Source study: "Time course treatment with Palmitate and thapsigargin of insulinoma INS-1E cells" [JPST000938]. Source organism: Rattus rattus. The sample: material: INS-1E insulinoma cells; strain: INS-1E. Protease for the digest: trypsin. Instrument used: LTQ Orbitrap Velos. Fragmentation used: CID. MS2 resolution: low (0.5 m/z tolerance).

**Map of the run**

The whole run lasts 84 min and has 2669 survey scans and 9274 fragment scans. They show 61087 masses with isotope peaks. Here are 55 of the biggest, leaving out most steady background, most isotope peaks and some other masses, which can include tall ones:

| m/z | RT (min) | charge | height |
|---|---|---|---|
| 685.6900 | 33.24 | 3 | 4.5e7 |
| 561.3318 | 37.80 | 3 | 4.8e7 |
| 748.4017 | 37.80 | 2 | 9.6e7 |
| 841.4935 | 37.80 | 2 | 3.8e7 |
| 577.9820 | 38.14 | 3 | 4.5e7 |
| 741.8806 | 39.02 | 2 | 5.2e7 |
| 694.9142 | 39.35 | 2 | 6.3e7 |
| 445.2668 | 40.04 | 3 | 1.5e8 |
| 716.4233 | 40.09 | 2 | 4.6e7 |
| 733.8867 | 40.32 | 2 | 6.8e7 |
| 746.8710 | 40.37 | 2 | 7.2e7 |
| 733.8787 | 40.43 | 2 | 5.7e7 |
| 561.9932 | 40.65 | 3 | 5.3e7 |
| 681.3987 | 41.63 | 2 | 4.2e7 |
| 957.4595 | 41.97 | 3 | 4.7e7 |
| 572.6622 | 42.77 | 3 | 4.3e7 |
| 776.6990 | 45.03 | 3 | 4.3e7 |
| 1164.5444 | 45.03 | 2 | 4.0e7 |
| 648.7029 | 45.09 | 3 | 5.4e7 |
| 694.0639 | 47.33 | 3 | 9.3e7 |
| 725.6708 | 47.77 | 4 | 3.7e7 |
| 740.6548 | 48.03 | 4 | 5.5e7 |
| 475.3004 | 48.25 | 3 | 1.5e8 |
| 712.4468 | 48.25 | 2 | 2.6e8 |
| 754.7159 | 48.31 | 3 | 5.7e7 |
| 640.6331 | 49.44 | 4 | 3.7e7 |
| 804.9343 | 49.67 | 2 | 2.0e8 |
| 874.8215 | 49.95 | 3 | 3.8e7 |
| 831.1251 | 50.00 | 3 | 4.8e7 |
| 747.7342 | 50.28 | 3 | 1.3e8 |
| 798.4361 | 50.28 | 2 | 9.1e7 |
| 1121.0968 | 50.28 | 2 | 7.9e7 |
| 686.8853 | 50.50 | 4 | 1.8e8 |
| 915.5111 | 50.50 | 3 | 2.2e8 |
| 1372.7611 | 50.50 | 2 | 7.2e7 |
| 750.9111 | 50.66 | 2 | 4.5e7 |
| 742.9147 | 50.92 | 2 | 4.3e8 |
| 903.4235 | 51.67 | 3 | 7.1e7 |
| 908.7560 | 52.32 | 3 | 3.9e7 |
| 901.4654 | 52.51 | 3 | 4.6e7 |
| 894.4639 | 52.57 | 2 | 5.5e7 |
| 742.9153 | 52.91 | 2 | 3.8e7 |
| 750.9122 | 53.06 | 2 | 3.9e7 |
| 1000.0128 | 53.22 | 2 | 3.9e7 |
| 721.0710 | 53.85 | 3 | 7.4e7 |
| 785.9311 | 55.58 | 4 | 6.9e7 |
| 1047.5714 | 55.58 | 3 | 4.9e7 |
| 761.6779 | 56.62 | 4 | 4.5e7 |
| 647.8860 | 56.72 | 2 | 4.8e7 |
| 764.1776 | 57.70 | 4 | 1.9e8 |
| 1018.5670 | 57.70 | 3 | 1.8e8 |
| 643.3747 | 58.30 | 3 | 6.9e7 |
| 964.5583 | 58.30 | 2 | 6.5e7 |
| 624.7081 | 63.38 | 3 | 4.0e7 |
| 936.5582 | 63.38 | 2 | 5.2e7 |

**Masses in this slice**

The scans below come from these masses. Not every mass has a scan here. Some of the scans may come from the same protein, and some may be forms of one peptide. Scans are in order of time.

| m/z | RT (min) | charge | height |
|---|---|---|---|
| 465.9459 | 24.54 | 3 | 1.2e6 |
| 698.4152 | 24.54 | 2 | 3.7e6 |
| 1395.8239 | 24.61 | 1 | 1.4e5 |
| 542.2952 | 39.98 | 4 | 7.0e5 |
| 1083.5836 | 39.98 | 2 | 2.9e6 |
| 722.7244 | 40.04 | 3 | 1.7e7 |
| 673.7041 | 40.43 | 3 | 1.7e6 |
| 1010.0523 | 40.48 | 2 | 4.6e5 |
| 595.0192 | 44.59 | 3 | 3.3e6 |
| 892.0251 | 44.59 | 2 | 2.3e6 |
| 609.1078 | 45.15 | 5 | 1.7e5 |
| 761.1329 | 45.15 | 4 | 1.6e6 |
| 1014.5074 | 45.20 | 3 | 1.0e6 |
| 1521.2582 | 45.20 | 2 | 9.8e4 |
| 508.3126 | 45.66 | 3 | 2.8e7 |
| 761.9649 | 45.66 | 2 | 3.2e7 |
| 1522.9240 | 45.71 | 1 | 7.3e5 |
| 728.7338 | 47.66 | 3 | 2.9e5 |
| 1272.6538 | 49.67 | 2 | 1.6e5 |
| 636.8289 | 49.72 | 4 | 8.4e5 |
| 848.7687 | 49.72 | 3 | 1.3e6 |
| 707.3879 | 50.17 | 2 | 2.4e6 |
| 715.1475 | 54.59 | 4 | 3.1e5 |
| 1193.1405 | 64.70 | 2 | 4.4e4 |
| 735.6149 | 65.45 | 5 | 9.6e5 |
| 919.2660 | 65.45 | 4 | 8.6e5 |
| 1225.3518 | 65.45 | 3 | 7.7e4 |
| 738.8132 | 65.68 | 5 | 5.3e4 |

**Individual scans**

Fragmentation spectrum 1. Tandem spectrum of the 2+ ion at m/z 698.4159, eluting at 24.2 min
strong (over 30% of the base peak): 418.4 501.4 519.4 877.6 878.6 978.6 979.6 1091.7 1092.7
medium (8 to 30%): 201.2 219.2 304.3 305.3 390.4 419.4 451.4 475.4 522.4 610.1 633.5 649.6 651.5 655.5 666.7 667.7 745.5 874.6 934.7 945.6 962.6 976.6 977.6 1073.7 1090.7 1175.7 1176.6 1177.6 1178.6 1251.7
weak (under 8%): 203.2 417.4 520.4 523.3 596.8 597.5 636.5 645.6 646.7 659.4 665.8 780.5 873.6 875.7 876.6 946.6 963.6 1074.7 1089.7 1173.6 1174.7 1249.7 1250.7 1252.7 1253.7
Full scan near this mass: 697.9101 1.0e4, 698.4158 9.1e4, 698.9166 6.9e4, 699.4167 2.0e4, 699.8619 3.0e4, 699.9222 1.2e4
Peak annotations: {"y6": 978.6, "y5": 877.6, "b1": 418.4, "y6 iso1": 979.6, "b2-H2O": 501.4, "y5 iso1": 878.6, "b2": 519.4, "y1": 451.4, "y2": 522.4, "b5": 874.6, "a1": 390.4, "b6": 945.6, "y3-H2O": 633.5, "b1 iso1": 419.4, "y3": 651.5, "b4": 745.5, "y4": 780.5, "b5 iso1": 875.7, "b2 iso1": 520.4, "b6 iso1": 946.6, "y2 iso1": 523.3}
Call: [+304.2054]-ITPEEAK[+304.2054]
Match confidence: secure
From: Small ribosomal subunit protein eS4 (Rps4x, P62703, Rattus norvegicus)

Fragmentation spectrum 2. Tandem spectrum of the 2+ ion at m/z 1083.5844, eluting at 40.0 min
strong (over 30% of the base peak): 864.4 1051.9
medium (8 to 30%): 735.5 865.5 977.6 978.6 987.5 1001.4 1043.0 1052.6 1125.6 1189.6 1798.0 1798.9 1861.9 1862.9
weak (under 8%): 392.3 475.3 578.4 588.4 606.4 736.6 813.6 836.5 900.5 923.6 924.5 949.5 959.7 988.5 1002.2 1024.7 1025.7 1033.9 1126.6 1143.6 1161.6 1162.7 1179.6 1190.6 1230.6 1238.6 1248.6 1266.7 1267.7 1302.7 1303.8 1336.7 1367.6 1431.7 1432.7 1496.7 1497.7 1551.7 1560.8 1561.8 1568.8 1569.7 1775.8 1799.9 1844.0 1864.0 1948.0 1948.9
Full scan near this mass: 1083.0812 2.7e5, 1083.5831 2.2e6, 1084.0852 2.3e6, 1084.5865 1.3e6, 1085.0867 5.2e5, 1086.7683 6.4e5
Peak annotations: {"b5": 864.4, "b6": 977.6, "b13^2": 1001.4, "b6 iso1": 978.6, "b4": 735.5, "y8": 1189.6, "y6": 987.5, "b5 iso1": 865.5, "y8 iso1": 1190.6, "a5": 836.5, "y9": 1302.7, "b3": 606.4, "b8-H2O": 1161.6, "y5": 900.5, "y11": 1560.8, "b12": 1568.8, "b4 iso1": 736.6, "y6 iso1": 988.5, "y11 iso1": 1561.8, "a9": 1238.6, "a6": 949.5, "b3-H2O": 588.4, "b10-NH3": 1336.7, "b8": 1179.6, "b1": 392.3, "b12 iso1": 1569.7, "y10": 1431.7, "y4": 813.6, "y9 iso1": 1303.8, "a3": 578.4, "b2-H2O": 475.3, "b9": 1266.7, "b12-NH3": 1551.7}
Call: [+304.2054]-STIEEITTSSSQK[+304.2054]M[+15.9949]
Match confidence: probable
From: Alpha-internexin (Ina, P23565, Rattus norvegicus)

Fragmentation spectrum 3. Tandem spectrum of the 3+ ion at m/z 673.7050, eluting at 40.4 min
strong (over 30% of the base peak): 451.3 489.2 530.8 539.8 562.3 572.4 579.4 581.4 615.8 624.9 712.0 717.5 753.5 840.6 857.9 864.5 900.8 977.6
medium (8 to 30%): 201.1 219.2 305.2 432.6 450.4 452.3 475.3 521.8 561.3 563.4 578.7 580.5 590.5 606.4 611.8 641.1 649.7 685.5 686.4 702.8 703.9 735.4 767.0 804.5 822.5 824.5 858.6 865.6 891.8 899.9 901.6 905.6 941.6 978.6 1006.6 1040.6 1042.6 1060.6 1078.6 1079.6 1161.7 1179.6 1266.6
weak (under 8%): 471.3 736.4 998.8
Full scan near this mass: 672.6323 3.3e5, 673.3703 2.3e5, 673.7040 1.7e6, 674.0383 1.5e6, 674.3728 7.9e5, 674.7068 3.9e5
Relative to scan 2, this peptide measures about 147.06 Da lighter. The peaks in common include scan 2's b3, b4, b5, b6, b8 and b9. Shifted by that mass: that scan's y5 to 753.5 (y4 here), y6 to 840.6 (y5 here), y8 to 1042.6 (y7 here).
Peak annotations: {"b9-H2O^2": 624.9, "y1": 451.3, "b8-H2O^2": 581.4, "b6": 977.6, "y4": 753.5, "b5": 864.5, "y2": 579.4, "y5": 840.6, "b7^2": 539.8, "b6^2": 489.2, "y2-NH3": 562.3, "b7-H2O^2": 530.8, "b4-H2O": 717.5, "b11-H2O^2": 712.0, "b7": 1078.6, "b4": 735.4, "b3": 606.4, "y7": 1042.6, "y2 iso1": 580.5, "y5-H2O": 822.5, "y6": 941.6, "b8": 1179.6, "y2-H2O": 561.3, "b5 iso1": 865.6, "b6 iso1": 978.6, "y1 iso1": 452.3, "b7-H2O": 1060.6, "y7^2": 521.8, "b8^2": 590.5, "y8^2": 578.7, "b8-H2O": 1161.7, "b9": 1266.6, "y2-NH3 iso1": 563.4, "b2-H2O": 475.3, "b7 iso1": 1079.6, "y6^2": 471.3}
Call: [+304.2054]-STIEEITTSSSQK[+304.2054]
Match confidence: secure
From: Alpha-internexin (Ina, P23565, Rattus norvegicus)

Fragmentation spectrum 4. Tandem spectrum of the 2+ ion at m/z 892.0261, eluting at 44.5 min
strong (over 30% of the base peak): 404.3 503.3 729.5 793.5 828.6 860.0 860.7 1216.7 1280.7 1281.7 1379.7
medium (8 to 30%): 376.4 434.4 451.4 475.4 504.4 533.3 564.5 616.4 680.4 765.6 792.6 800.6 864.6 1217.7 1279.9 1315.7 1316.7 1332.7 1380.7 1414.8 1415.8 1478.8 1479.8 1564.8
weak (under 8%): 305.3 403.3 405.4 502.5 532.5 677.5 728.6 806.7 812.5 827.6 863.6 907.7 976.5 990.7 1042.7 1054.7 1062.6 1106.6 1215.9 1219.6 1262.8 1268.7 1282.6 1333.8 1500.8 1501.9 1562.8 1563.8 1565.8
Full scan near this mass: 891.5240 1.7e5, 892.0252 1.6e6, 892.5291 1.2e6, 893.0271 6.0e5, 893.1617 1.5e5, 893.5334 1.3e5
Peak annotations: {"b2": 503.3, "b1": 404.3, "y8": 1280.7, "y8 iso1": 1281.7, "y9": 1379.7, "b4": 729.5, "y1": 451.4, "y9 iso1": 1380.7, "b2 iso1": 504.4, "y2": 564.5, "a2": 475.4, "b9": 1332.7, "a1": 376.4, "y1-NH3": 434.4, "b1 iso1": 405.4, "y3": 677.5, "b9 iso1": 1333.8, "b7": 1106.6, "b8": 1219.6, "y6": 1054.7, "y4": 806.7, "y8-H2O": 1262.8, "y5": 907.7}
Call: [+304.2054]-VVPEM[+15.9949]TEILK[+304.2054]
Match confidence: secure
From: Electron transfer flavoprotein subunit alpha, mitochondrial (Etfa, P13803, Rattus norvegicus)

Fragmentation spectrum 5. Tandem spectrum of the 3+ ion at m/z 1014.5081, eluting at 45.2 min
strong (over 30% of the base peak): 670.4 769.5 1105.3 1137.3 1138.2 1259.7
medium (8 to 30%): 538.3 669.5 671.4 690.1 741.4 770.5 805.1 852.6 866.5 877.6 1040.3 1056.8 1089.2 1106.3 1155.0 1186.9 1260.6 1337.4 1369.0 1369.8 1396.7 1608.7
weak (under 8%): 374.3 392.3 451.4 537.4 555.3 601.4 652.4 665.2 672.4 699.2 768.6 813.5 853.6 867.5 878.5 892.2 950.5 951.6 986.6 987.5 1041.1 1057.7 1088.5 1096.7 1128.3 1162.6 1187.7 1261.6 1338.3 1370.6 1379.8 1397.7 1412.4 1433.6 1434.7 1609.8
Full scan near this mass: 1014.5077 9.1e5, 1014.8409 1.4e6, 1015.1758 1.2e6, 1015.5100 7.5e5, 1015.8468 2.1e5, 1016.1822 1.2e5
Peak annotations: {"b3": 670.4, "b4": 769.5, "y17^2": 1137.3, "y8": 1259.7, "b4 iso1": 770.5, "b3 iso1": 671.4, "y8 iso1": 1260.6, "y15^2": 1040.3, "y9": 1396.7, "y5": 852.6, "y18^2": 1186.9, "y11^2": 805.1, "a4": 741.4, "y2": 538.3, "b5": 866.5, "y11": 1608.7, "y9 iso1": 1397.7, "y1": 451.4, "y16^2": 1088.5, "y7": 1162.6, "b3-H2O": 652.4, "b13^2": 892.2, "y11 iso1": 1609.8, "y5 iso1": 853.6, "b1": 392.3, "y9-NH3": 1379.8, "b5 iso1": 867.5, "b2": 555.3, "b2-H2O": 537.4, "b10": 1433.6, "b10 iso1": 1434.7}
Call: [+304.2054]-SYDVPPPPM[+15.9949]EPDHPFYSNISK[+304.2054]
Match confidence: secure
From: Phosphoglycerate mutase 1 (Pgam1, P25113, Rattus norvegicus)

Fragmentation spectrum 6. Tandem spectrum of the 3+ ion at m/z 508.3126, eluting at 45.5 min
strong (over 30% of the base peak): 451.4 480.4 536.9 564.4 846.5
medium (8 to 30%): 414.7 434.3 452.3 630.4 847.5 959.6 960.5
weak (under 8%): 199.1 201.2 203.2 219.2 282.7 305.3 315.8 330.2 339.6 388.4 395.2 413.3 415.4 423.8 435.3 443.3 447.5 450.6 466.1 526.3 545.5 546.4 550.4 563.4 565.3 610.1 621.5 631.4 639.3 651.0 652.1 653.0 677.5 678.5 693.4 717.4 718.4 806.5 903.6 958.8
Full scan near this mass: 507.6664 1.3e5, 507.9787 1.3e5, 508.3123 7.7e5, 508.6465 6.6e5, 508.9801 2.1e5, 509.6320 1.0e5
Peak annotations: {"y1": 451.4, "b6^2": 480.4, "y2": 564.4, "b7^2": 536.9, "b5": 846.5, "b6": 959.6, "b1": 434.3, "b3": 630.4, "y1 iso1": 452.3, "b5-H2O^2": 414.7, "b5 iso1": 847.5, "b6 iso1": 960.5, "b5^2": 423.8, "y2 iso1": 565.3, "y2^2": 282.7, "y5^2": 447.5, "y3": 677.5, "y7^2": 545.5, "b3 iso1": 631.4, "b4": 717.4, "y4": 806.5, "y3 iso1": 678.5, "b1 iso1": 435.3}
Call: [+304.2054]-EPVSELLK[+304.2054]
Match confidence: secure
From: Cathepsin D (Ctsd, P24268, Rattus norvegicus)

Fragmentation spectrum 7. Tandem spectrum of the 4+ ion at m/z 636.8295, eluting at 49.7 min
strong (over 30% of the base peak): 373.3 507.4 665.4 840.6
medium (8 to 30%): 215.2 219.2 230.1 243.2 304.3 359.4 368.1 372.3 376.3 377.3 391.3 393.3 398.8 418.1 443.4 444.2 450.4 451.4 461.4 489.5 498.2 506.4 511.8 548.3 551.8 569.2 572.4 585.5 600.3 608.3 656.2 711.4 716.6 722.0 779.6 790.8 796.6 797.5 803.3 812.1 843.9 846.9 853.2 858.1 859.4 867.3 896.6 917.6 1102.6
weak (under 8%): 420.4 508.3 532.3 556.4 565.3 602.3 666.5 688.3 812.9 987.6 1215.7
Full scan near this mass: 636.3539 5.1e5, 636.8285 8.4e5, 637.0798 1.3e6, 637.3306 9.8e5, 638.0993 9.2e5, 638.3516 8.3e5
Peak annotations: {"y8^2": 665.4, "b5": 840.6, "b7": 1102.6, "y10^2": 779.6, "y7^2": 585.5, "b3": 548.3, "y5^2": 461.4, "b8^2": 608.3, "y11^2": 853.2, "y9^2": 722.0, "b12-H2O^2": 846.9, "y4^2": 418.1, "b4": 711.4, "y8^3": 444.2, "b13-H2O^2": 896.6, "y12^2": 917.6, "y2^2": 304.3, "y11^3": 569.2, "b1": 420.4, "b9^2": 688.3, "b6": 987.6, "b8": 1215.7}
Call: [+304.2054]-DAGYEFDIC[+57.0215]FTSVQK[+304.2054]R
Match confidence: secure
From: Phosphoglycerate mutase 1 (Pgam1, P25113, Rattus norvegicus)

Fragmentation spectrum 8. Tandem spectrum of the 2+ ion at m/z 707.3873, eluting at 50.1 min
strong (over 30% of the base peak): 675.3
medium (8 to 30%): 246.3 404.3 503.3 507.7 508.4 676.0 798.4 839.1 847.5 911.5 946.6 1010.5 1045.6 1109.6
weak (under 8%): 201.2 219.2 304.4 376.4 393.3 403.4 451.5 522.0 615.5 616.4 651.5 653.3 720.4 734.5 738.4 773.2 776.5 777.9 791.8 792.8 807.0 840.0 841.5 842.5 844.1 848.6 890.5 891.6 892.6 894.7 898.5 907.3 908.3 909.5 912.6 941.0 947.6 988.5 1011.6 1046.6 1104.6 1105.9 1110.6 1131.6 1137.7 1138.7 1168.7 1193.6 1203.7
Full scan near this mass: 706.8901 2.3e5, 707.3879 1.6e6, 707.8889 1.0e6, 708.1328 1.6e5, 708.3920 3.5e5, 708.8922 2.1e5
Peak annotations: {"y8": 1010.5, "b1": 404.3, "y7": 911.5, "y2": 246.3, "y6": 798.4, "b2": 503.3, "b3": 616.4, "a1": 376.4, "b5": 892.6, "y7 iso1": 912.6, "b7": 1168.7}
Call: [+304.2054]-VVLFEM[+15.9949]EAR
Match confidence: secure
From: Copine 3 (Cpne3, D3ZLA3, Rattus norvegicus)

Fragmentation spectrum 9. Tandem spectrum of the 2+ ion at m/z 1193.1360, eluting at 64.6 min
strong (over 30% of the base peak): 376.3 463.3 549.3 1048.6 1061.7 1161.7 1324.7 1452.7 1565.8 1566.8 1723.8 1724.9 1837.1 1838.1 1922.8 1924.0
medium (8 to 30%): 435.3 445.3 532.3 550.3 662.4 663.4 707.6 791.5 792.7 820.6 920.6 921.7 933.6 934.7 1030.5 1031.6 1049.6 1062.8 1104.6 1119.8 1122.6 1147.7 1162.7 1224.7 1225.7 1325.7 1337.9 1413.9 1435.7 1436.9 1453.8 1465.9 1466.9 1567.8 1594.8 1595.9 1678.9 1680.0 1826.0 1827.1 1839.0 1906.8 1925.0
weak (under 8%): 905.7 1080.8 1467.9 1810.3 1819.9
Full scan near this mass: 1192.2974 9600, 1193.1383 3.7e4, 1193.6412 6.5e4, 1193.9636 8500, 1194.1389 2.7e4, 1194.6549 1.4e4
Peak annotations: {"y4": 549.3, "b13 iso1": 1838.1, "b12 iso1": 1724.9, "b12": 1723.8, "y10": 1324.7, "b13": 1837.1, "y12": 1565.8, "y9": 1161.7, "y11": 1452.7, "b2": 463.3, "y8": 1048.6, "b1": 376.3, "b7": 1061.7, "y12 iso1": 1566.8, "y5": 662.4, "b5": 820.6, "b6": 933.6, "y10 iso1": 1325.7, "y11-NH3": 1435.7, "b9": 1337.9, "y11 iso1": 1453.8, "b4": 707.6, "y13": 1678.9, "y9 iso1": 1162.7, "b11": 1594.8, "b2-H2O": 445.3, "b11 iso1": 1595.9, "b8": 1224.7, "y6": 791.5, "y11-NH3 iso1": 1436.9, "y8-NH3": 1031.6, "y7": 920.6, "b8 iso1": 1225.7, "y4 iso1": 550.3, "y13 iso1": 1680.0, "y4-NH3 or a3": 532.3, "b7 iso1": 1062.8, "y5 iso1": 663.4, "b6 iso1": 934.7, "y7 iso1": 921.7, "y8 iso1": 1049.6, "b10 iso1": 1466.9, "a2": 435.3, "b10": 1465.9, "y14": 1826.0, "y8-H2O": 1030.5, "a6": 905.7, "b13-NH3": 1819.9}
Call: [+304.2054]-ASPFLLQYIQEEIPNYR
Match confidence: secure
From: Phosphoribosyl pyrophosphate synthase-associated protein 1 (Prpsap1, Q63468, Rattus norvegicus)

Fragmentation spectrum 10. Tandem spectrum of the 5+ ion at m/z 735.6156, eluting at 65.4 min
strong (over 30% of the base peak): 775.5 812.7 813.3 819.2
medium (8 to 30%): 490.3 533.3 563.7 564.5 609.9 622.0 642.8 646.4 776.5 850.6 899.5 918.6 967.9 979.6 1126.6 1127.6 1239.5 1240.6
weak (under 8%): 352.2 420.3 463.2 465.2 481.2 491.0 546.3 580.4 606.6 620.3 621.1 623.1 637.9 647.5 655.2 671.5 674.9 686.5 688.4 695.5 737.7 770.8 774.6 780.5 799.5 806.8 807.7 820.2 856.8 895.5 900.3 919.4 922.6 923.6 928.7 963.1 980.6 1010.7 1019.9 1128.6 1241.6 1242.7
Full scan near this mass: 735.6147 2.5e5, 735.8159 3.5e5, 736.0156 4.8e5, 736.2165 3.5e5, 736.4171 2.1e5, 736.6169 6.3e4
Peak annotations: {"y19^3": 812.7, "y12^2": 819.2, "b4": 775.5, "b7": 1126.6, "b3": 646.4, "b7 iso1": 1127.6, "b8": 1239.5, "b4 iso1": 776.5, "y8^2": 622.0, "b6": 979.6, "b8 iso1": 1240.6, "y21^3": 899.5, "b2": 533.3, "b6^2": 490.3, "b5": 922.6, "b14^2": 963.1, "y2": 580.4, "b5 iso1": 923.6, "b6 iso1": 980.6, "y5": 895.5, "y3": 695.5, "b3 iso1": 647.5, "y8": 1242.7, "b1": 420.3}
Call: [+304.2054]-DLIEFGM[+15.9949]IPEFVGRLPVVVPLHSLDEK[+304.2054]
Match confidence: secure
From: ATP-dependent clpX-like chaperone, mitochondrial (Clpx, Q5U2U0, Rattus norvegicus)

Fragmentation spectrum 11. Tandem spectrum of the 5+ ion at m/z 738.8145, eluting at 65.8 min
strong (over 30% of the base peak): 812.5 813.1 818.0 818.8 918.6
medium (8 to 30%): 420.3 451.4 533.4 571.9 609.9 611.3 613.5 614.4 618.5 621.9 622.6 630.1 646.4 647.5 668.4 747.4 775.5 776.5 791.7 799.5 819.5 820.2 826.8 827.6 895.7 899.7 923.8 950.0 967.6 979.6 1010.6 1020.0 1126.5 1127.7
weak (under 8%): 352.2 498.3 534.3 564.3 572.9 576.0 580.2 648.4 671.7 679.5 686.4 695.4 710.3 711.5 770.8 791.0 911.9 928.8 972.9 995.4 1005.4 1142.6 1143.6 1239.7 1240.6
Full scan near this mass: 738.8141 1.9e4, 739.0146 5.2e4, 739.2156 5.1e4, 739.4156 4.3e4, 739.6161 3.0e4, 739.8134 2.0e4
Peak annotations: no assignments
Call: none found

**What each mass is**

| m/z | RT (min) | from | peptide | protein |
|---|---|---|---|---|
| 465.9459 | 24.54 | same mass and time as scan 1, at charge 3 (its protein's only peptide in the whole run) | [+304.2054]-ITPEEAK[+304.2054] | Rps4x (rests on one peptide) |
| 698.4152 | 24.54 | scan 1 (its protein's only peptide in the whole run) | [+304.2054]-ITPEEAK[+304.2054] | Rps4x (rests on one peptide) |
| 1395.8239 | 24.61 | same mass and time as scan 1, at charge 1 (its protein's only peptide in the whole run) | [+304.2054]-ITPEEAK[+304.2054] | Rps4x (rests on one peptide) |
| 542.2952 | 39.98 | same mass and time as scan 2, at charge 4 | [+304.2054]-STIEEITTSSSQK[+304.2054]M[+15.9949] | Ina |
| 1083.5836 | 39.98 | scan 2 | [+304.2054]-STIEEITTSSSQK[+304.2054]M[+15.9949] | Ina |
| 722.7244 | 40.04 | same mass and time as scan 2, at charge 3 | [+304.2054]-STIEEITTSSSQK[+304.2054]M[+15.9949] | Ina |
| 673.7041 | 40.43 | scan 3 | [+304.2054]-STIEEITTSSSQK[+304.2054] | Ina |
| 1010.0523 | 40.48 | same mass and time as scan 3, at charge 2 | [+304.2054]-STIEEITTSSSQK[+304.2054] | Ina |
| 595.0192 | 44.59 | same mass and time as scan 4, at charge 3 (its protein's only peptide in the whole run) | [+304.2054]-VVPEM[+15.9949]TEILK[+304.2054] | Etfa (rests on one peptide) |
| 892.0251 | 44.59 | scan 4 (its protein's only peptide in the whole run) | [+304.2054]-VVPEM[+15.9949]TEILK[+304.2054] | Etfa (rests on one peptide) |
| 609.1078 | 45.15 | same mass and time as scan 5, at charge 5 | [+304.2054]-SYDVPPPPM[+15.9949]EPDHPFYSNISK[+304.2054] | Pgam1 |
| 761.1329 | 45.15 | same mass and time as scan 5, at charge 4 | [+304.2054]-SYDVPPPPM[+15.9949]EPDHPFYSNISK[+304.2054] | Pgam1 |
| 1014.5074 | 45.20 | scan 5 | [+304.2054]-SYDVPPPPM[+15.9949]EPDHPFYSNISK[+304.2054] | Pgam1 |
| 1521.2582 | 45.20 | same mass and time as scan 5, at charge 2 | [+304.2054]-SYDVPPPPM[+15.9949]EPDHPFYSNISK[+304.2054] | Pgam1 |
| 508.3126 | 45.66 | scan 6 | [+304.2054]-EPVSELLK[+304.2054] | Ctsd |
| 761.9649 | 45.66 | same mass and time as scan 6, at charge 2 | [+304.2054]-EPVSELLK[+304.2054] | Ctsd |
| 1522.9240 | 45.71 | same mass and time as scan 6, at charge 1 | [+304.2054]-EPVSELLK[+304.2054] | Ctsd |
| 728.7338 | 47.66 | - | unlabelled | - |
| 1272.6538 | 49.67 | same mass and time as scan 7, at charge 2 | [+304.2054]-DAGYEFDIC[+57.0215]FTSVQK[+304.2054]R | Pgam1 |
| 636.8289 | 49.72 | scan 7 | [+304.2054]-DAGYEFDIC[+57.0215]FTSVQK[+304.2054]R | Pgam1 |
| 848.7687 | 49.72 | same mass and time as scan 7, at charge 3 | [+304.2054]-DAGYEFDIC[+57.0215]FTSVQK[+304.2054]R | Pgam1 |
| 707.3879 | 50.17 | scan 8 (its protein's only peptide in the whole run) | [+304.2054]-VVLFEM[+15.9949]EAR | Cpne3 (rests on one peptide) |
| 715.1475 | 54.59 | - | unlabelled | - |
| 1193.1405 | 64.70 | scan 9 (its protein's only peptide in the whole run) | [+304.2054]-ASPFLLQYIQEEIPNYR | Prpsap1 (rests on one peptide) |
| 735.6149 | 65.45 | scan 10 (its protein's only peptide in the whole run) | [+304.2054]-DLIEFGM[+15.9949]IPEFVGRLPVVVPLHSLDEK[+304.2054] | Clpx (rests on one peptide) |
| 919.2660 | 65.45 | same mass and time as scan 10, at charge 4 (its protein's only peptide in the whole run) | [+304.2054]-DLIEFGM[+15.9949]IPEFVGRLPVVVPLHSLDEK[+304.2054] | Clpx (rests on one peptide) |
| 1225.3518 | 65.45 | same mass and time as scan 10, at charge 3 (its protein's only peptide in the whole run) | [+304.2054]-DLIEFGM[+15.9949]IPEFVGRLPVVVPLHSLDEK[+304.2054] | Clpx (rests on one peptide) |
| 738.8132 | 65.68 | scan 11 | unlabelled | - |

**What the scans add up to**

- Scans 2 and 3: 2 peptides of Alpha-internexin (Ina, P23565, Rattus norvegicus). These scans cover residues 492-505 of its 505 residues.
- Scans 5 and 7: 2 peptides of Phosphoglycerate mutase 1 (Pgam1, P25113, Rattus norvegicus). These scans cover residues 47-62 and 118-138 of its 254 residues.